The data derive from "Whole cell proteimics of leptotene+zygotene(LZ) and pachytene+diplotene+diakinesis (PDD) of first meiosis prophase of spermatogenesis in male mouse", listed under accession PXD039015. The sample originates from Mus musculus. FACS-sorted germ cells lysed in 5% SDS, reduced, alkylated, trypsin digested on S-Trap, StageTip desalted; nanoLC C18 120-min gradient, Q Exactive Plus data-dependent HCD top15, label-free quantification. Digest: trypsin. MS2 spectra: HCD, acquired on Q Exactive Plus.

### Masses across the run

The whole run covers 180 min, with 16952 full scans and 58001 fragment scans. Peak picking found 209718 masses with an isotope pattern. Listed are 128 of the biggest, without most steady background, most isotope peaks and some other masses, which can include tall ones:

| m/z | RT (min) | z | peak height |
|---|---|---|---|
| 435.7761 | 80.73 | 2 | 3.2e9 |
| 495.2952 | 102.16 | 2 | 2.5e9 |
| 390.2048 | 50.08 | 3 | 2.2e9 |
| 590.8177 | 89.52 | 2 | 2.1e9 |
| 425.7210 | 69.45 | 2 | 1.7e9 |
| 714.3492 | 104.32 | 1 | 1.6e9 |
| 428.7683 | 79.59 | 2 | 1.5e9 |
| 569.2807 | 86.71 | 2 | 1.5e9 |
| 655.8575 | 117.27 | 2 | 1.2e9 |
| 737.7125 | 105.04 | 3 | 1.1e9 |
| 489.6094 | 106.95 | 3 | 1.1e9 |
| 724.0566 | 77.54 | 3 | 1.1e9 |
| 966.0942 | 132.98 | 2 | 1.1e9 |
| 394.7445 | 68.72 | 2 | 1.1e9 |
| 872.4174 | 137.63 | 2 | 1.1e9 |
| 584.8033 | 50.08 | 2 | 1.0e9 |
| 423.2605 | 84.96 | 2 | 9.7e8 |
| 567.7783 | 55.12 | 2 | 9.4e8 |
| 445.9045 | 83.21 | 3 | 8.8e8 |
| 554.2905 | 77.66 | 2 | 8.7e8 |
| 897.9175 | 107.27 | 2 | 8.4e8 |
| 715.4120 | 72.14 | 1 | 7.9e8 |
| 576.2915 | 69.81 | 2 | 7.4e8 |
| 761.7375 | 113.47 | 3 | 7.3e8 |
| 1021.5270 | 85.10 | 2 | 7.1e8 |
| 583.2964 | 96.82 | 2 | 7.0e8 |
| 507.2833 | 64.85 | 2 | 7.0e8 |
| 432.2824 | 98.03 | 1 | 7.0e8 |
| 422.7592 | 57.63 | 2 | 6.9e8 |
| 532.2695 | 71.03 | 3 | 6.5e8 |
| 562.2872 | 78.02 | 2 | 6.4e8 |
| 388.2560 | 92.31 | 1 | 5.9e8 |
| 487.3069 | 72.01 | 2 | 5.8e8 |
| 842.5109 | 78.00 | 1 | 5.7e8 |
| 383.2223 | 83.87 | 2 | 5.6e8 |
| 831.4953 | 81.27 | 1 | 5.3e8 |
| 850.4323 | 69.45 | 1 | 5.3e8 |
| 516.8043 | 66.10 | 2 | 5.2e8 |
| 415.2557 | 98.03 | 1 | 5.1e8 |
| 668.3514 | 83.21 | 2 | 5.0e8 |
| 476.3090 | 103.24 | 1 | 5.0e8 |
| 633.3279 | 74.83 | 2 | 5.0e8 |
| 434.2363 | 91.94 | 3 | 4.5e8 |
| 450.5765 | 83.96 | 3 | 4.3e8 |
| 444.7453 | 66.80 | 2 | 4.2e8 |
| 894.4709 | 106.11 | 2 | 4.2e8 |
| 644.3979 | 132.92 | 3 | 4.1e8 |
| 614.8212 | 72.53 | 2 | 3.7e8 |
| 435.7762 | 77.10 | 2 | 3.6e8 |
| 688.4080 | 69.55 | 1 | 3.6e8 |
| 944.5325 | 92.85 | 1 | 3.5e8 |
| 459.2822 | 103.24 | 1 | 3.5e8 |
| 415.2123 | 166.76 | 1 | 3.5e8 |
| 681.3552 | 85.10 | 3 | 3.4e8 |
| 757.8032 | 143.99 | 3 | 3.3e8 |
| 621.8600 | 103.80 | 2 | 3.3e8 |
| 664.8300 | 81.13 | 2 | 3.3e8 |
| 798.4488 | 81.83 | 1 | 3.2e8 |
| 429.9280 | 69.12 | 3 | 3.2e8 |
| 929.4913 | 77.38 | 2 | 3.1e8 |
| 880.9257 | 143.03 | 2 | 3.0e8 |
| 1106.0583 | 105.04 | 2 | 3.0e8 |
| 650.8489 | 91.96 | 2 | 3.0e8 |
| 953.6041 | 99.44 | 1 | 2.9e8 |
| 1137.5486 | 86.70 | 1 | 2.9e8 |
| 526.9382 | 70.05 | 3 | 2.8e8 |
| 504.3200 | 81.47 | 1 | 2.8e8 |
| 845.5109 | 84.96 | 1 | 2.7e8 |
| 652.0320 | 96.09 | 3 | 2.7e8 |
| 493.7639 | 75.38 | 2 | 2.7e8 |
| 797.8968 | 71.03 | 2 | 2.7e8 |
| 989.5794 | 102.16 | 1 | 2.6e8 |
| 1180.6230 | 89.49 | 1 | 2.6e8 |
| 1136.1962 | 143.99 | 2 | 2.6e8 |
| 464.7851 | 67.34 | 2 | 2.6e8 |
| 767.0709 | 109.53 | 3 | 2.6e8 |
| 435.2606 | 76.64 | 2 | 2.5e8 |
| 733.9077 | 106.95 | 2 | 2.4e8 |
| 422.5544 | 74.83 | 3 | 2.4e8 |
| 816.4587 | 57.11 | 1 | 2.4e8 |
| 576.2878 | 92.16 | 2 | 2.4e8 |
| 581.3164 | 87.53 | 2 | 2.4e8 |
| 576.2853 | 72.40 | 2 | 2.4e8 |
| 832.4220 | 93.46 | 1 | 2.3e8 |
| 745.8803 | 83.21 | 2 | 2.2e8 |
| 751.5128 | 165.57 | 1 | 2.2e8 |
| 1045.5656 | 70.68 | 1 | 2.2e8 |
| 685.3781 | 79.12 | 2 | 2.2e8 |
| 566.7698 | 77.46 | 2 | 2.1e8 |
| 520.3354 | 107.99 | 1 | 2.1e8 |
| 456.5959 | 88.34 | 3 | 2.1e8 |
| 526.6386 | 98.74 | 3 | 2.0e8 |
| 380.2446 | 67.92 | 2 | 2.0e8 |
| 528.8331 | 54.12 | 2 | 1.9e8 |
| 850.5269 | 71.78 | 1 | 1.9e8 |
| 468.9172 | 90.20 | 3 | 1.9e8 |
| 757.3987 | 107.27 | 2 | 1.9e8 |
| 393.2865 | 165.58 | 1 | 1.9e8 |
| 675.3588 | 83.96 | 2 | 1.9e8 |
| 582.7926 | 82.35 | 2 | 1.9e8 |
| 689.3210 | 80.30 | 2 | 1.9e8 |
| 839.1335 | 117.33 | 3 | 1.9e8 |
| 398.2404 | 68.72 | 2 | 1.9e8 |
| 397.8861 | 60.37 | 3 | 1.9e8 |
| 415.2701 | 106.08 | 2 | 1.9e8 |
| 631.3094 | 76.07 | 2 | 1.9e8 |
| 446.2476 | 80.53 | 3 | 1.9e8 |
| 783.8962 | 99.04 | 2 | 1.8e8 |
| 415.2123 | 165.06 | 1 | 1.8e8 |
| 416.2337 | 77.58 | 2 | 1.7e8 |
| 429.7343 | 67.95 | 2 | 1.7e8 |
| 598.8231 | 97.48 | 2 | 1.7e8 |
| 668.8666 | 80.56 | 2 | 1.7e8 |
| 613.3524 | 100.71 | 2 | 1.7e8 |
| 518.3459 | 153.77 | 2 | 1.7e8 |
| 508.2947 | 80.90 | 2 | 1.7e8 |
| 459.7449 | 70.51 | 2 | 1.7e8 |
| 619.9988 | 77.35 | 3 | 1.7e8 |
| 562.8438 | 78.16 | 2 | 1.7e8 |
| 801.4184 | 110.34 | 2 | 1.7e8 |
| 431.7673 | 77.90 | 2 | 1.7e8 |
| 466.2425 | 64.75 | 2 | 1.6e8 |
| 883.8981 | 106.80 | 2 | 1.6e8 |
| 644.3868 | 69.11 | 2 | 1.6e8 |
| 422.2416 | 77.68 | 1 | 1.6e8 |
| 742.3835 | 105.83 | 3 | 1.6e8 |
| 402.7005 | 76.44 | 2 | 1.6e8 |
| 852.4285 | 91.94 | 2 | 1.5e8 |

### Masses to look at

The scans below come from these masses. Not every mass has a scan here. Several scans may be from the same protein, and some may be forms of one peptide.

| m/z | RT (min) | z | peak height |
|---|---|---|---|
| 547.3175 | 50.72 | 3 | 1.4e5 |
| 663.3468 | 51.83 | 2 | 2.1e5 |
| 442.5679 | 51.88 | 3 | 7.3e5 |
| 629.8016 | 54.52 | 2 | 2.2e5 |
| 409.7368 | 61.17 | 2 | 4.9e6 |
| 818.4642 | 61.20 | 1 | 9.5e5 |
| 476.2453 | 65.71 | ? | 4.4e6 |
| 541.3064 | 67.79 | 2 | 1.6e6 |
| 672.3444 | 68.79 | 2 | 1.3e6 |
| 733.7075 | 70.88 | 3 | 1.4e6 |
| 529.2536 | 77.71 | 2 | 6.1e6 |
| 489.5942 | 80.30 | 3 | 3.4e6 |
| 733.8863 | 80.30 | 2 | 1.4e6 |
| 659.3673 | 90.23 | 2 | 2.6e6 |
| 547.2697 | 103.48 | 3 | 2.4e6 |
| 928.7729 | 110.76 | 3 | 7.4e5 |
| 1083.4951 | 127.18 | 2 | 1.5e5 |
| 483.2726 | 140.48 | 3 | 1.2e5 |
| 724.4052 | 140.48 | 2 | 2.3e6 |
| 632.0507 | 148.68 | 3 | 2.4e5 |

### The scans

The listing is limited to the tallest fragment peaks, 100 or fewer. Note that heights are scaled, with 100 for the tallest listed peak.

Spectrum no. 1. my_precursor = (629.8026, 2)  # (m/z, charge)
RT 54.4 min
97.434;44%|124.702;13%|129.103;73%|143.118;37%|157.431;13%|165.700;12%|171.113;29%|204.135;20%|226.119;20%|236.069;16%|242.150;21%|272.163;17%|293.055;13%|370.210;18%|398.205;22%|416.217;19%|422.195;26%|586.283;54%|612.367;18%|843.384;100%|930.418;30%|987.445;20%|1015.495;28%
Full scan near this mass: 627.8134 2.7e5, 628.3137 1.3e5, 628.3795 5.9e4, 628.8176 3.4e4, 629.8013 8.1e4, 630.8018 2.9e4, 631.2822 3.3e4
Identified fragments: -
Best match: no reliable match

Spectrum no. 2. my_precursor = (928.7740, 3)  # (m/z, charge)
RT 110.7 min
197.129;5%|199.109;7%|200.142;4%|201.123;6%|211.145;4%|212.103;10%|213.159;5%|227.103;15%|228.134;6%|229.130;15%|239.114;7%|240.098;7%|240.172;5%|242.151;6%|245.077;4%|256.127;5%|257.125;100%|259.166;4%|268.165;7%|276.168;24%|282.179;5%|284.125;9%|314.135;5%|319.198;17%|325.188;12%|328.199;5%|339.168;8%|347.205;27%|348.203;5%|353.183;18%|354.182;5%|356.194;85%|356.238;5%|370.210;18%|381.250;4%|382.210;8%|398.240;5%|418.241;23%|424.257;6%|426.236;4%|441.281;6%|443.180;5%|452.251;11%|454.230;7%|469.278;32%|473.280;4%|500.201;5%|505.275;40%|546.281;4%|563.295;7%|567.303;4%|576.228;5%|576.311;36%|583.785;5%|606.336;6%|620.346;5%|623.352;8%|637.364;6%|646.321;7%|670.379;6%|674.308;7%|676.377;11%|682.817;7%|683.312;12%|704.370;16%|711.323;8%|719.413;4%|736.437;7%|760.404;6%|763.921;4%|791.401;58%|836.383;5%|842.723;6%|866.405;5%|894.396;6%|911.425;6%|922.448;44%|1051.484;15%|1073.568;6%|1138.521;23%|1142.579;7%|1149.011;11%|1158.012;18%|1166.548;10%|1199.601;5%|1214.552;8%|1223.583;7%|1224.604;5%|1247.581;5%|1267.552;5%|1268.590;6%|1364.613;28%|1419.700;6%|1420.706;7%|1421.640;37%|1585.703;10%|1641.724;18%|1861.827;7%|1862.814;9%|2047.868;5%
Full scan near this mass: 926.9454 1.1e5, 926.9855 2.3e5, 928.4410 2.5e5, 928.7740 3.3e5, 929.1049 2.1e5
Identified fragments:
199.109: PE-CO internal
211.145: LP internal
213.159: VL internal
227.103: PE internal
228.134: AVG internal
229.130: a3
239.114: b3-H2O
240.098: b3-NH3
242.151: AAV internal
257.125: b3
268.165: PAV internal
276.168: y2
282.179: LPA internal
284.125: GPE internal
314.135: PES internal
325.188: PAVG internal
328.199: a4
339.168: b4-NH3
347.205: y3
356.194: b4
381.250: AVLP internal
418.241: y4
441.281: a5
443.180: PESE internal
452.251: b5-NH3
454.230: PAVGE internal
469.278: b5
505.275: y5
576.311: y6
620.346: b7-NH3
637.364: b7
682.817: y13^2+
704.370: y7
711.323: y14^2+
719.413: b8-NH3
736.437: b8
791.401: y8
922.448: y9
1051.484: y10
1138.521: y11
1142.579: b12
1149.011: y23-H2O^2+
1158.012: y23^2+
1199.601: b13
1214.552: y24^2+
1267.552: y12
1364.613: y13
1419.700: b15
1420.706: b15 iso1
1421.640: y14
1641.724: y16
2047.868: y20
Best match: NAAVLPAVGEGYGYGPESEMSQASAATR as its M+1 isotope
Confidence: almost certain, 99%

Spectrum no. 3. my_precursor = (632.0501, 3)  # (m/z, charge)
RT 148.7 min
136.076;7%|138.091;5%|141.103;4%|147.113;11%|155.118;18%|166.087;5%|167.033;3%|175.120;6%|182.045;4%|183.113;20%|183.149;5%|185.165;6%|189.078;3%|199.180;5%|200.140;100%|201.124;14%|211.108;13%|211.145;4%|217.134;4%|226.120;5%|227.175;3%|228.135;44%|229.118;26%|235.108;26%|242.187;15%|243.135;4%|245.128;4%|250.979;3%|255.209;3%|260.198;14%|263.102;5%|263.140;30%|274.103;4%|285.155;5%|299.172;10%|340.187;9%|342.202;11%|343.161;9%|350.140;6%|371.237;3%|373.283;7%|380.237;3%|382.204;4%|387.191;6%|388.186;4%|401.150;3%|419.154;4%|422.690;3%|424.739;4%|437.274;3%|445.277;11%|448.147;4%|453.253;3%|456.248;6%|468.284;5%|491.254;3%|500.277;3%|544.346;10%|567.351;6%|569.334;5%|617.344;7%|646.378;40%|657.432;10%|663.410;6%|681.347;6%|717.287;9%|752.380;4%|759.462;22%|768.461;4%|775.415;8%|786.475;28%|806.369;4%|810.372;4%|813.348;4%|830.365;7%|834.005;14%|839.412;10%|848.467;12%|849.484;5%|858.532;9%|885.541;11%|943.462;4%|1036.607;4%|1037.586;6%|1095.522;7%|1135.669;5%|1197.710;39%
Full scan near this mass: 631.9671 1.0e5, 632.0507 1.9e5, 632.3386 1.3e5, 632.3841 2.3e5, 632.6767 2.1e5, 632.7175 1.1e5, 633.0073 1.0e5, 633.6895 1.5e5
Identified fragments:
147.113: y1
183.149: PL-CO internal
199.180: LL-CO internal
200.140: a2
201.124: LD-CO internal
211.108: b2-NH3
211.145: PL internal
227.175: LL internal
228.135: b2
229.118: LD internal
242.187: y2-H2O
243.135: LE internal
260.198: y2
274.103: GSE internal
340.187: PLE internal
342.202: LDL internal
343.161: b3
373.283: y3
380.237: y7^2+
387.191: LGSE internal
445.277: b8-H2O^2+
456.248: b4
468.284: KPLE internal
569.334: b5
646.378: y6
663.410: y12^2+
759.462: y7
834.005: y15^2+
858.532: y8
1036.607: b9
1135.669: b10
1197.710: y11
Best match: NLDLLKPLEVLGSEILK
Confidence: almost certain, 99%
Probably mixed in: NLATAYDNFVELVANLK (3+, m/z 632.34): b3 299.172, y5 544.346, y6 657.432, y7 786.475, y8 885.541

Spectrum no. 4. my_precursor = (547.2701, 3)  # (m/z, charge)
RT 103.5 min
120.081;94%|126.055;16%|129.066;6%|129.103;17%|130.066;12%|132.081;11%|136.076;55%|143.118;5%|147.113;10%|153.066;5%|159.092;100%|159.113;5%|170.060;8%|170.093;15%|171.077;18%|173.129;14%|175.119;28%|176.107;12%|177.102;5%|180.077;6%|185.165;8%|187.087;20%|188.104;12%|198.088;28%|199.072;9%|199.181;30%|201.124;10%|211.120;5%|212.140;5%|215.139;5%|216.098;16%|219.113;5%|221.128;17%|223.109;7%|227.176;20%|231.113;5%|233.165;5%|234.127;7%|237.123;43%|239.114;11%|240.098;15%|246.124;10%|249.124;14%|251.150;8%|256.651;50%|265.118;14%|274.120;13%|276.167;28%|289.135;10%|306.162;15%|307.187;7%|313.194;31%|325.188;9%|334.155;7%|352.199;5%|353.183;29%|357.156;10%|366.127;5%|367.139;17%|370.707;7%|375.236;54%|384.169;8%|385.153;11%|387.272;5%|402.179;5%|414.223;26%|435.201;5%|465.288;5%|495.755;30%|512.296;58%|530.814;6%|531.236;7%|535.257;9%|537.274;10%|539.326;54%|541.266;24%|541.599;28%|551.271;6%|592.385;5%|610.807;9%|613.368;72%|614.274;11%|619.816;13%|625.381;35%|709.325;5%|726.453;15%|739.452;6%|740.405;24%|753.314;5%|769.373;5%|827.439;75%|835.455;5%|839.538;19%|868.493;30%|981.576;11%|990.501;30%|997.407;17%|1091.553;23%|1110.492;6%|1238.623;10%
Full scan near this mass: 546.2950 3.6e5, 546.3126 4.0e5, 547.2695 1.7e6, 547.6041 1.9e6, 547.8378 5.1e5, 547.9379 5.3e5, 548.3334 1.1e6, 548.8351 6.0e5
Identified fragments:
120.081: F immonium
136.076: Y immonium
159.092: W immonium
173.129: VT-CO internal
175.119: y1
188.104: a2
198.088: b2-H2O
199.072: b2-NH3
201.124: VT internal
216.098: b2
221.128: FT-CO internal
231.113: FT-H2O internal
237.123: TY-CO internal
246.124: SW-CO internal
249.124: FT internal
251.150: LH internal
256.651: y4^2+
265.118: TY internal
274.120: SW internal
276.167: y2
306.162: WF-CO internal
313.194: y5^2+
334.155: WF internal
370.707: y6^2+
375.236: y3
384.169: b3-H2O
385.153: b3-NH3
402.179: b3
414.223: y7^2+
435.201: WFT internal
495.755: y8^2+
512.296: y4
531.236: b4-H2O
537.274: y9-H2O^2+
541.266: precursor-H2O^3+
541.599: precursor-H2O^3+ iso1
610.807: y10-H2O^2+
619.816: y10^2+
625.381: y5
740.405: y6
827.439: y7
990.501: y8
997.407: b8-H2O
1091.553: y9
1110.492: b9-H2O
1238.623: y10
Best match: QSWFTYSDLHVTR
Confidence: almost certain, 99%
Probably mixed in: ILEFFGLKK (2+, m/z 547.84): y1 147.113, b2 227.176, y5 592.385, y6 739.452, y7 868.493, y8 981.576

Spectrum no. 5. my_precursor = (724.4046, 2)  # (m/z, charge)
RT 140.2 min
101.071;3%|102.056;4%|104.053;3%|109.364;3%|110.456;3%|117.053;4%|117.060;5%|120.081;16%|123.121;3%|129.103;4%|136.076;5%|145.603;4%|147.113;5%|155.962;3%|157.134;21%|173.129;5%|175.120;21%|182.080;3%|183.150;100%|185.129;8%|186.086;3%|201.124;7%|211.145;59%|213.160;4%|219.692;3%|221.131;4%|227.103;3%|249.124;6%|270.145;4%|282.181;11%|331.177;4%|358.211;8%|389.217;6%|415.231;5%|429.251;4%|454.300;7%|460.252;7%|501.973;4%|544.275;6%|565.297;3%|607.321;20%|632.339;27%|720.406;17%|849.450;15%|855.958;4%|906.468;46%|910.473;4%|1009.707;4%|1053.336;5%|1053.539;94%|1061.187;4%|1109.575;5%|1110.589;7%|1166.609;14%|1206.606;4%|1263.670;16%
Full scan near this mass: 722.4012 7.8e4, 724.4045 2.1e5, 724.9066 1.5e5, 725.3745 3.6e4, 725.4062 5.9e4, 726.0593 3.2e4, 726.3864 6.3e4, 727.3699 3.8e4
Identified fragments:
102.056: E immonium
120.081: F immonium
157.134: a2
175.120: y1
183.150: LP-CO internal
185.129: b2
211.145: LP internal
282.181: b3
358.211: PIF internal
389.217: y3
415.231: PIFG internal
460.252: y4
544.275: PIFGE internal
607.321: y5
632.339: y11^2+
720.406: y6
849.450: y7
906.468: y8
1053.539: y9
1166.609: y10
1263.670: y11
Best match: ALPIFGEIFAVDR
Confidence: almost certain, 99%

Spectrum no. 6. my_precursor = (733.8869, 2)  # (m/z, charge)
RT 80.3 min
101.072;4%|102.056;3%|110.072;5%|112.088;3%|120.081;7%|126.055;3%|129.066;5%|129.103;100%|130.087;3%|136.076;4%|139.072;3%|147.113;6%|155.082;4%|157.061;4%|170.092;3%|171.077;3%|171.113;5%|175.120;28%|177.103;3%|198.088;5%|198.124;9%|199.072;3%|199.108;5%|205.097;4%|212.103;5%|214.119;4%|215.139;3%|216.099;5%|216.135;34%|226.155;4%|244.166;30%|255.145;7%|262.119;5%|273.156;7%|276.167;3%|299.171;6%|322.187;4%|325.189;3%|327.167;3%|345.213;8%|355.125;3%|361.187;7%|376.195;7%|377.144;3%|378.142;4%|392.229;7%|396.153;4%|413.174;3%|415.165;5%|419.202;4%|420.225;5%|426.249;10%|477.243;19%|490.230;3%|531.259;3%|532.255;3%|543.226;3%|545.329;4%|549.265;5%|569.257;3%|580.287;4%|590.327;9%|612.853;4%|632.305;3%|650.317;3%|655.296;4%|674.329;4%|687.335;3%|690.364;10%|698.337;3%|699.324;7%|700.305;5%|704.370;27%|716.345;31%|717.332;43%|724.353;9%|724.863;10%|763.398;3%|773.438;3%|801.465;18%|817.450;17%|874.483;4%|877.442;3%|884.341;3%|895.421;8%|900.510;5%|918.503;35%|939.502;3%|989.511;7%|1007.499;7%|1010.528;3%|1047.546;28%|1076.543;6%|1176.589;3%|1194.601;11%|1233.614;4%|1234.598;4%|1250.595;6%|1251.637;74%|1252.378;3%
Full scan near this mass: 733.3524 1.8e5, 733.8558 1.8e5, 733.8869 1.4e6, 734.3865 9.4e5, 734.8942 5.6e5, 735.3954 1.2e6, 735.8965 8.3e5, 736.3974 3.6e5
Identified fragments:
102.056: E immonium
112.088: R-NH3 immonium
120.081: F immonium
175.120: y1
177.103: GF-CO internal
198.124: b2-H2O
199.108: b2-NH3
205.097: GF internal
215.139: TI internal
216.135: b2
255.145: b3-H2O
273.156: b3
376.195: y3
392.229: a4
420.225: b4
477.243: y4
531.259: b5-H2O
549.265: b5
590.327: y5
632.305: b6-H2O
650.317: b6
690.364: y12^2+
704.370: y6
763.398: b7
817.450: y7
877.442: b8
918.503: y8
1047.546: y9
1233.614: y11-H2O
1234.598: y11-NH3
1251.637: y11
Best match: SKGFETINITSNR
Confidence: almost certain, 99%

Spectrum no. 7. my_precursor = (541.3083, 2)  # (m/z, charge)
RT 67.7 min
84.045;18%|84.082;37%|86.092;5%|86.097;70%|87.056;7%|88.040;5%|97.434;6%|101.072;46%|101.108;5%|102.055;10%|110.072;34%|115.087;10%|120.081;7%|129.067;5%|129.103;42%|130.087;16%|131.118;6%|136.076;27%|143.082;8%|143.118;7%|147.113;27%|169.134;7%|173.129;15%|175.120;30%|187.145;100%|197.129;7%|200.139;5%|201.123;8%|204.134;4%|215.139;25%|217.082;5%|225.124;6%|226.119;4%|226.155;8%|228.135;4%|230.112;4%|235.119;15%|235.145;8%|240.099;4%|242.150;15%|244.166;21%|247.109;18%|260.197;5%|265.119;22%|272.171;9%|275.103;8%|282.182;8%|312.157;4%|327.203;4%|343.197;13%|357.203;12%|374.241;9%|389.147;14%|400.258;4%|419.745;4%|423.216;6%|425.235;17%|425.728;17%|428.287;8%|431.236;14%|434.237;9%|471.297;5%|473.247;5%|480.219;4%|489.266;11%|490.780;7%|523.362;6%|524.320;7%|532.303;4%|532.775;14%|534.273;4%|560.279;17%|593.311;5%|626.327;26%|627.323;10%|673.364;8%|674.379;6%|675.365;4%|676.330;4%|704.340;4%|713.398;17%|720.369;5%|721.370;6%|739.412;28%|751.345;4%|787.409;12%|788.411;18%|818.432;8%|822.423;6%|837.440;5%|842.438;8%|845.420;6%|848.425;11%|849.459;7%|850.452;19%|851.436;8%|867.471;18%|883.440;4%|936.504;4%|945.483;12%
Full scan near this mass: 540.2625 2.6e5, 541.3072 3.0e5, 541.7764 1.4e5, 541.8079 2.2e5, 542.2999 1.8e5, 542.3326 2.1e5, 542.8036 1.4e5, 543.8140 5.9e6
Identified fragments:
84.045: Q-NH3 immonium
84.082: K-NH3 immonium
86.097: L/I immonium
87.056: N immonium
88.040: D immonium
101.072: Q immonium
101.108: K immonium
110.072: H immonium
129.103: y1-H2O
130.087: y1-NH3
147.113: y1
187.145: a2
197.129: b2-H2O
215.139: b2
260.197: y2
343.197: b3
374.241: y3
425.235: y7-H2O^2+
425.728: y7-NH3^2+
434.237: y7^2+
480.219: LHDN internal
489.266: y4
490.780: y8^2+
532.303: precursor-H2O^2+
626.327: y5
739.412: y6
849.459: y7-H2O
850.452: y7-NH3
867.471: y7
Best match: TLQLHDNIK
Confidence: almost certain, 99%

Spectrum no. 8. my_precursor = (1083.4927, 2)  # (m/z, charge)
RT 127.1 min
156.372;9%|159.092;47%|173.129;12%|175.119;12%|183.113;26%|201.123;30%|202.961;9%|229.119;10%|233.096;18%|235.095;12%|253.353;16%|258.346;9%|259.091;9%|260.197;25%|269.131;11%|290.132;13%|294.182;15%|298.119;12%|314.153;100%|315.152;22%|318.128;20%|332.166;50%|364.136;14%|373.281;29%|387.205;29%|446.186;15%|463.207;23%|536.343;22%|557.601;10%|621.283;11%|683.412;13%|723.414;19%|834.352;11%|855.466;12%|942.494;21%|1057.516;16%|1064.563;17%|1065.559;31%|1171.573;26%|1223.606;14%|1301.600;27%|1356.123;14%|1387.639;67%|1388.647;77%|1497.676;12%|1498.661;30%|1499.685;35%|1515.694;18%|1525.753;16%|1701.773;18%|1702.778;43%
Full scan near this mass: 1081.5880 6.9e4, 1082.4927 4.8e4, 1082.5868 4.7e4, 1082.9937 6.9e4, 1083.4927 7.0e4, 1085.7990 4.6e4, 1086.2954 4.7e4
Identified fragments:
159.092: W immonium
173.129: a2
183.113: b2-H2O
201.123: b2
233.096: TM internal
260.197: y2
290.132: MW-CO internal
314.153: b3-H2O
318.128: MW internal
332.166: b3
364.136: TMM internal
373.281: y3
446.186: MWQ internal
463.207: b4
536.343: y4
683.412: y5
855.466: y7
942.494: y8
1057.516: y9
1171.573: y10
1387.639: y12
1388.647: y12 iso1
1497.676: y13-H2O
1498.661: y13-NH3
1515.694: y13
1701.773: y14
1702.778: y14 iso1
Best match: VTMMWQSENDSGDFYLLK as its M+2 isotope
Confidence: almost certain, 99%

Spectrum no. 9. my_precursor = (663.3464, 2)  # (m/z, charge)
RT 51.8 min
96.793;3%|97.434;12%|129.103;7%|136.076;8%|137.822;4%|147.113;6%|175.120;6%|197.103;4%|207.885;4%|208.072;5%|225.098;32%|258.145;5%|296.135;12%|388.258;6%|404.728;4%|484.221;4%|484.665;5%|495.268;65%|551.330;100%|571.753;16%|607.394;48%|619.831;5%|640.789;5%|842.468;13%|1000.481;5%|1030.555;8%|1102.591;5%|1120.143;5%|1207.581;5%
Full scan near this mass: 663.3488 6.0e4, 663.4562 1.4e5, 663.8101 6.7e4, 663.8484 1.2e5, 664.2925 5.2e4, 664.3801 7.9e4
Identified fragments:
129.103: y1-H2O
147.113: y1
197.103: a2
225.098: b2
258.145: y2-NH3
296.135: b3
388.258: y3
484.221: b5
619.831: y12^2+
842.468: y8
1030.555: y10
Best match: SHATSPGSNVIQK
Confidence: almost certain, 99%

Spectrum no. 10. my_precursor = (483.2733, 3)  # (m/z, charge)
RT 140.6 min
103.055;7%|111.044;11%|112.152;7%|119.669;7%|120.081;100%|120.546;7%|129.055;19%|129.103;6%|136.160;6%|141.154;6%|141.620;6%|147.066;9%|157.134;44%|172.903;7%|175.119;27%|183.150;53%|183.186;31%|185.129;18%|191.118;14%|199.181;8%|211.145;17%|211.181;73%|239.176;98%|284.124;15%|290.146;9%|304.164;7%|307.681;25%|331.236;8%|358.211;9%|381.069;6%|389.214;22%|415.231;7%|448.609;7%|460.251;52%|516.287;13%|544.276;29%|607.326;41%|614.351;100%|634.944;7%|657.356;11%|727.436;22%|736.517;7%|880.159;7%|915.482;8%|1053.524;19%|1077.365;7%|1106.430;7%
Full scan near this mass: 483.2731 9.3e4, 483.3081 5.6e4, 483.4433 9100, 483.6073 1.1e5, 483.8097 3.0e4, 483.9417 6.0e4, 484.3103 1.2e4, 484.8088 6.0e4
Same neutral mass as scan 5, at another charge and at about the same time. Shared peaks include that scan's b2, y1, y3, y4 and y5.
Identified fragments:
120.081: F immonium
157.134: a2
175.119: y1
185.129: b2
290.146: y2
304.164: y5^2+
358.211: PIF internal
389.214: y3
415.231: PIFG internal
460.251: y4
544.276: PIFGE internal
607.326: y5
657.356: PIFGEI internal
Best match: ALPIFGEIFAVDR
Confidence: almost certain, 99%

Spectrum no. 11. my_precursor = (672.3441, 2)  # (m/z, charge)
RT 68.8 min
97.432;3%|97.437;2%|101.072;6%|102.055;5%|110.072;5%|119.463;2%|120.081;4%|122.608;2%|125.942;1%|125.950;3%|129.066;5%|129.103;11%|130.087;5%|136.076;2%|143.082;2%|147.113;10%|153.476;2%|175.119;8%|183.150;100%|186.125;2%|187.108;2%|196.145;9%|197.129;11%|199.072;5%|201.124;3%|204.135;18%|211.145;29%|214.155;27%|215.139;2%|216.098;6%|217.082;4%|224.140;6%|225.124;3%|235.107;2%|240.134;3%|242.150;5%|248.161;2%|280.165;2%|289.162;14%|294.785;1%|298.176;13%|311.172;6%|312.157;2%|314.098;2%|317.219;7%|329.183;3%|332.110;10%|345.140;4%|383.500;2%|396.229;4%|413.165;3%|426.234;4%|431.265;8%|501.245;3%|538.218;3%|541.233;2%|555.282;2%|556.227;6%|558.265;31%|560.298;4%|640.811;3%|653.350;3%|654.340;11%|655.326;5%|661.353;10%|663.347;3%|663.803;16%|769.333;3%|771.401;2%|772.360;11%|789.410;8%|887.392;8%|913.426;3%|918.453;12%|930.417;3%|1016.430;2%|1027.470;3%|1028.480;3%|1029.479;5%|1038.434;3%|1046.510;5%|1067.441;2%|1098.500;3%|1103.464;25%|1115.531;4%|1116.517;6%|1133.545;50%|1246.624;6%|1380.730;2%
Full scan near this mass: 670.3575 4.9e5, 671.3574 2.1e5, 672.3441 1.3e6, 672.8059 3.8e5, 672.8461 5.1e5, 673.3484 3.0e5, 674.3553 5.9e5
Identified fragments:
101.072: Q immonium
102.055: E immonium
129.103: y1-H2O
130.087: y1-NH3
147.113: y1
183.150: a2
186.125: y2-H2O
187.108: y2-NH3
201.124: IS internal
204.135: y2
211.145: b2
216.098: SQ internal
280.165: b3-H2O
298.176: b3
311.172: ISQ-H2O internal
317.219: y3
329.183: ISQ internal
345.140: SQE internal
426.234: b4
431.265: y4
555.282: b5
558.265: y10-H2O^2+
560.298: y5
661.353: y6
663.347: precursor-H2O^2+
771.401: y7-H2O
789.410: y7
913.426: b8
918.453: y8
1027.470: b9
1028.480: b9 iso1
1029.479: y9-NH3
1046.510: y9
1115.531: y10-H2O
1116.517: y10-NH3
1133.545: y10
1246.624: y11
Best match: PISQEQTENLGK
Confidence: almost certain, 99%

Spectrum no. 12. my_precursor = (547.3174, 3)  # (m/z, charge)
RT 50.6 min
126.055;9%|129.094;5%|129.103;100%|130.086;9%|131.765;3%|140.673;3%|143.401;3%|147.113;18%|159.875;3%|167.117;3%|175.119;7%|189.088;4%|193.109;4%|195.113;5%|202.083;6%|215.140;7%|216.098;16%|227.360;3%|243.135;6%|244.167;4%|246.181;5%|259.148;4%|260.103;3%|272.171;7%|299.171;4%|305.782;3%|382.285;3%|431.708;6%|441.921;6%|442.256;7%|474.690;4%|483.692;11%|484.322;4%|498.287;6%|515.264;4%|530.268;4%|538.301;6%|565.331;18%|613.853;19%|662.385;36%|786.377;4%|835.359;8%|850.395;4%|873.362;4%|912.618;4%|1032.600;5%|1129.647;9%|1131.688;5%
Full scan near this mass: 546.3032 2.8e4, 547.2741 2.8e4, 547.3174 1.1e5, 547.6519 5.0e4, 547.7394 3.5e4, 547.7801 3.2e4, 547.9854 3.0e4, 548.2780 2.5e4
Identified fragments:
129.103: y1-H2O
130.086: y1-NH3
147.113: y1
189.088: b2
246.181: y2
299.171: b3-H2O
565.331: y10^2+
613.853: y11^2+
662.385: y12^2+
1032.600: y9
1129.647: y10
Best match: STKPPPPLRPGEHVK
Confidence: almost certain, 99%

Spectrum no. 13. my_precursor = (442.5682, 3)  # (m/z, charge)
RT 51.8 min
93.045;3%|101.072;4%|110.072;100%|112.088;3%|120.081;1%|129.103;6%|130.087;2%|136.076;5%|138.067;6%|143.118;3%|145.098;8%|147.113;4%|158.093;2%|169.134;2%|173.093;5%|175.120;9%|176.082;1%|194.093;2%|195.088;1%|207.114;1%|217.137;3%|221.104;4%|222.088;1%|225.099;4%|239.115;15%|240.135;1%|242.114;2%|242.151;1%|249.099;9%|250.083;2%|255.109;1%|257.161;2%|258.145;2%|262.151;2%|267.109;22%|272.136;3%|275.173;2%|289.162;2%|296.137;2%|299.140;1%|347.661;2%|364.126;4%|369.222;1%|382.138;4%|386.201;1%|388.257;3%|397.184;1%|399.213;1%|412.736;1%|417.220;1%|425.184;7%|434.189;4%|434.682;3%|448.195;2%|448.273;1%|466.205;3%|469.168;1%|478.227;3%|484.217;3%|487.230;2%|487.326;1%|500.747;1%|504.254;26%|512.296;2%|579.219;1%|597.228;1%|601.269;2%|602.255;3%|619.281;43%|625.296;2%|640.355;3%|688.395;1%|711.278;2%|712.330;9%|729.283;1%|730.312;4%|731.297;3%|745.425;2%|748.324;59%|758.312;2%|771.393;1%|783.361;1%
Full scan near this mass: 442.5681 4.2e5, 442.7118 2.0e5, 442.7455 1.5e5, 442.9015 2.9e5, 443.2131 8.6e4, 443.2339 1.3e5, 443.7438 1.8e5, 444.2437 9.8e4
Same neutral mass as scan 9, in a different charge state and at about the same time. Shared peaks include that scan's b2, b3, b5, y1 and y3.
Identified fragments:
101.072: Q immonium
110.072: H immonium
129.103: y1-H2O
130.087: y1-NH3
147.113: y1
225.099: b2
242.114: SPG internal
257.161: y2-H2O
258.145: y2-NH3
275.173: y2
296.137: b3
388.257: y3
397.184: b4
412.736: y8-H2O^2+
466.205: b5-H2O
484.217: b5
487.326: y4
688.395: y6
745.425: y7
Best match: SHATSPGSNVIQK
Confidence: almost certain, 99%
Probably mixed in: TASFSESR (2+, m/z 442.71): b2 173.093, y1 175.120, y2 262.151, y4 478.227, y5 625.296, y6 712.330, y7 783.361

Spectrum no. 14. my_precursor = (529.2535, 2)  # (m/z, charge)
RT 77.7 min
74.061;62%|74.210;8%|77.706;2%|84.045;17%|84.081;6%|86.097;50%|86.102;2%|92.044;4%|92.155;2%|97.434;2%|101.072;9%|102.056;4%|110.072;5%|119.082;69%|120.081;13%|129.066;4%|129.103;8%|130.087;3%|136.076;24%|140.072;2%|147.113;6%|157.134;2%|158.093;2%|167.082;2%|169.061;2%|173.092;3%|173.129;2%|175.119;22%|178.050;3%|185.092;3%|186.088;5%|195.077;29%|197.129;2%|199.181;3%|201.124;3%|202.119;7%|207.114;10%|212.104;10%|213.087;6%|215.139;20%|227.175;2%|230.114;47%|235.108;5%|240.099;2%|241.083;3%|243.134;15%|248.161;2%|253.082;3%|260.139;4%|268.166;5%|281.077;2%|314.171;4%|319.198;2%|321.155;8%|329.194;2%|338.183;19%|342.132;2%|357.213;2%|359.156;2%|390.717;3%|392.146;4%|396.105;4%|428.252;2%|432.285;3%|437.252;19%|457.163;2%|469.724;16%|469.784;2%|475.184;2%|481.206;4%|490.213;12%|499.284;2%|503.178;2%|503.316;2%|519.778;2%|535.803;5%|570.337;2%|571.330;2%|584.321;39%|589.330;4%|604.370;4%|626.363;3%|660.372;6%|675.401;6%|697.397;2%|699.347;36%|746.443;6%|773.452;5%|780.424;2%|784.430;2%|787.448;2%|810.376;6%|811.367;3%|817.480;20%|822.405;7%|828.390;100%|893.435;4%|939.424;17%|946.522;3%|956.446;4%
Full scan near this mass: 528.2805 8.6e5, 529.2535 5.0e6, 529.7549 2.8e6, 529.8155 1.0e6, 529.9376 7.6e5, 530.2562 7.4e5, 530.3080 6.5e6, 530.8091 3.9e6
Identified fragments:
74.061: a1
84.045: E-H2O immonium
101.072: Q immonium
102.056: E immonium
120.081: F immonium
136.076: Y immonium
158.093: y1-NH3
175.119: y1
202.119: a2
212.104: b2-H2O
213.087: b2-NH3
230.114: b2
321.155: y2-NH3
338.183: y2
342.132: b3-NH3
359.156: b3
392.146: EDF internal
437.252: y3
469.724: y7-H2O^2+
584.321: y4
699.347: y5
810.376: y6-H2O
811.367: y6-NH3
828.390: y6
939.424: y7-NH3
956.446: y7
Best match: TQEDFVYR
Confidence: almost certain, 99%

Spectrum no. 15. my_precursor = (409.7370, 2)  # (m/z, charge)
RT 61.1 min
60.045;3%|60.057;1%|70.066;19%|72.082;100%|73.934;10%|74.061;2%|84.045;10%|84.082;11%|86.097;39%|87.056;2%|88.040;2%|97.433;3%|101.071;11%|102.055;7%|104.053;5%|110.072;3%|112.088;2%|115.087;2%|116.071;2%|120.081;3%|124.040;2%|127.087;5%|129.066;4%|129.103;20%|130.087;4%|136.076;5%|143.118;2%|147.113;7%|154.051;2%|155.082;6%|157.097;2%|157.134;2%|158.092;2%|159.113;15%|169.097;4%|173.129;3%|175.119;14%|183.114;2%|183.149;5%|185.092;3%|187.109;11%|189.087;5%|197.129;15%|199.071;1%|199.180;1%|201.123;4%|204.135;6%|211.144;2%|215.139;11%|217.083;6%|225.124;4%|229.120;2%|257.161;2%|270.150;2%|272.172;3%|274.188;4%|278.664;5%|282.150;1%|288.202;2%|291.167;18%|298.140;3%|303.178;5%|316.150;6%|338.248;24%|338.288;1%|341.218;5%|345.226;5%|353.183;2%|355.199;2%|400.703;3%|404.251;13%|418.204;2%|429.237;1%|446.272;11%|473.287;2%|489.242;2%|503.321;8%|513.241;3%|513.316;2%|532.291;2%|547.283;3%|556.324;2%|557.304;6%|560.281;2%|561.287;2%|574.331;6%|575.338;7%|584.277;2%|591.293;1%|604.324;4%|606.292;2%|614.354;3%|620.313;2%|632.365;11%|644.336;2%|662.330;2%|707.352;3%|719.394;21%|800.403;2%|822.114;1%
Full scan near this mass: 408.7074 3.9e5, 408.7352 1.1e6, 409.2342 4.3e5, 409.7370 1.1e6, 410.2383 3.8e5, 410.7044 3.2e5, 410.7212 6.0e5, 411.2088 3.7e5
Identified fragments:
60.045: S immonium
72.082: V immonium
84.045: E-H2O immonium
84.082: K-NH3 immonium
86.097: L/I immonium
102.055: E immonium
129.103: y1-H2O
130.087: y1-NH3
147.113: y1
159.113: a2
169.097: b2-H2O
173.129: LS-CO internal
183.114: LS-H2O internal
187.109: b2
189.087: SE-CO internal
199.071: SE-H2O internal
201.123: LS internal
204.135: y2
217.083: SE internal
229.120: EV internal
291.167: y3
298.140: b3-H2O
316.150: b3
404.251: y4
429.237: SEVL internal
503.321: y5
614.354: y6-H2O
632.365: y6
719.394: y7
Best match: VSEVLSGK
Confidence: almost certain, 99%

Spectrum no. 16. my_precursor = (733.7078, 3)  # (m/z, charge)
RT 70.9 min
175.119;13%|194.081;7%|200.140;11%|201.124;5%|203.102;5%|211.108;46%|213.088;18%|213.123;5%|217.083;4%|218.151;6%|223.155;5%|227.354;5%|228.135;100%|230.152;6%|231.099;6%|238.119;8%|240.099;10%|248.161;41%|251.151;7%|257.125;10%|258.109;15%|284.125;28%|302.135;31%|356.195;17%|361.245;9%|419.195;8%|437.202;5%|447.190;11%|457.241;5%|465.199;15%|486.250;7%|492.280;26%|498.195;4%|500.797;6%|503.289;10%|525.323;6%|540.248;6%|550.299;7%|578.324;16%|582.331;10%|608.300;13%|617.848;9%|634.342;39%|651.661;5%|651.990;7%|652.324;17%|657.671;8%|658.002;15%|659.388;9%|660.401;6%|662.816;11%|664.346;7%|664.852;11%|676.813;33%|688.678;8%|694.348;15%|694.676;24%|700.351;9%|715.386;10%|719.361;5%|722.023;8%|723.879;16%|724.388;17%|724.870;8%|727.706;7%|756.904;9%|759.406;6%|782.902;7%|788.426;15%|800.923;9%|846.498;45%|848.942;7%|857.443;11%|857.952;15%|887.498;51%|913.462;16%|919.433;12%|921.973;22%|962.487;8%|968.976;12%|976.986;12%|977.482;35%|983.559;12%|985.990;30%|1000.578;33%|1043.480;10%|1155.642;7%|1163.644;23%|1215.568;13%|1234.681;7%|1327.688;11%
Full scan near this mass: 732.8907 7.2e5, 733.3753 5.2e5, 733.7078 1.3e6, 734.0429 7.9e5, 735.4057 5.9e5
Identified fragments:
200.140: a2
211.108: b2-NH3
217.083: DT internal
223.155: HI-CO internal
228.135: b2
230.152: y2-H2O
240.099: QE-H2O internal
248.161: y2
251.151: HI internal
257.125: QQ internal
258.109: QE internal
356.195: b3
361.245: y3
492.280: y9^2+
578.324: y11^2+
634.342: y6
664.346: y13^2+
664.852: y13^2+ iso1
676.813: b13^2+
700.351: y20^3+
727.706: precursor-NH3^3+
756.904: y15^2+
782.902: b15^2+
846.498: y8
848.942: y17-NH3^2+
857.443: y17^2+
857.952: y17^2+ iso1
913.462: y18-NH3^2+
919.433: b18^2+
921.973: y18^2+
976.986: y19-H2O^2+
977.482: y19-NH3^2+
983.559: y9
985.990: y19^2+
1043.480: b10
1155.642: y11
1215.568: b12
1327.688: y13
Best match: VQQENSGKGDTAHIVGSELTK as its M+1 isotope
Confidence: almost certain, 99%

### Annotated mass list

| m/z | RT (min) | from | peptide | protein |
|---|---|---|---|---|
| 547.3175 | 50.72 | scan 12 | STKPPPPLRPGEHVK | Usp26 |
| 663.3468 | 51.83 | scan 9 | SHATSPGSNVIQK | Cep85 |
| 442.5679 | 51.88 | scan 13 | SHATSPGSNVIQK | Cep85 |
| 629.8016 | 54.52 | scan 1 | not assigned | - |
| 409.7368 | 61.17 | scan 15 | VSEVLSGK | Usp26 |
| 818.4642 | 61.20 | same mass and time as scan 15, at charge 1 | VSEVLSGK | Usp26 |
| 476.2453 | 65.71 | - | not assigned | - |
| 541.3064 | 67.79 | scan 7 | TLQLHDNIK | Usp26 |
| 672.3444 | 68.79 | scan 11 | PISQEQTENLGK | Usp26 |
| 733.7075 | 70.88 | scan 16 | VQQENSGKGDTAHIVGSELTK as its M+1 isotope | Usp26 |
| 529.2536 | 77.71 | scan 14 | TQEDFVYR | Usp26 |
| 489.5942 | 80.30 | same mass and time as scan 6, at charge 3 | SKGFETINITSNR | Usp26 |
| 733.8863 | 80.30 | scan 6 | SKGFETINITSNR | Usp26 |
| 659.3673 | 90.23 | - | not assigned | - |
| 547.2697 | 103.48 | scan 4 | QSWFTYSDLHVTR | Usp26 |
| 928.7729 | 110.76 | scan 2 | NAAVLPAVGEGYGYGPESEMSQASAATR as its M+1 isotope | Rbm4b |
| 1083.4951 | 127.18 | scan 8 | VTMMWQSENDSGDFYLLK as its M+2 isotope | Usp26 |
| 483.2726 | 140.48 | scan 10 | ALPIFGEIFAVDR | Usp26 |
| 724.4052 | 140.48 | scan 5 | ALPIFGEIFAVDR | Usp26 |
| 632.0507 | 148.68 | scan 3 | NLDLLKPLEVLGSEILK | Usp26 |

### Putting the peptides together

- Scans 3, 4, 5, 6, 7, 8, 10, 11, 12, 14, 15 and 16: 11 peptides of Ubiquitin carboxyl-terminal hydrolase 26 (Usp26, Q99MX1). These scans cover residues 49-57, 358-370, 392-409, 544-575, 586-598, 608-636, 691-702 and 782-802 of its 835 residues.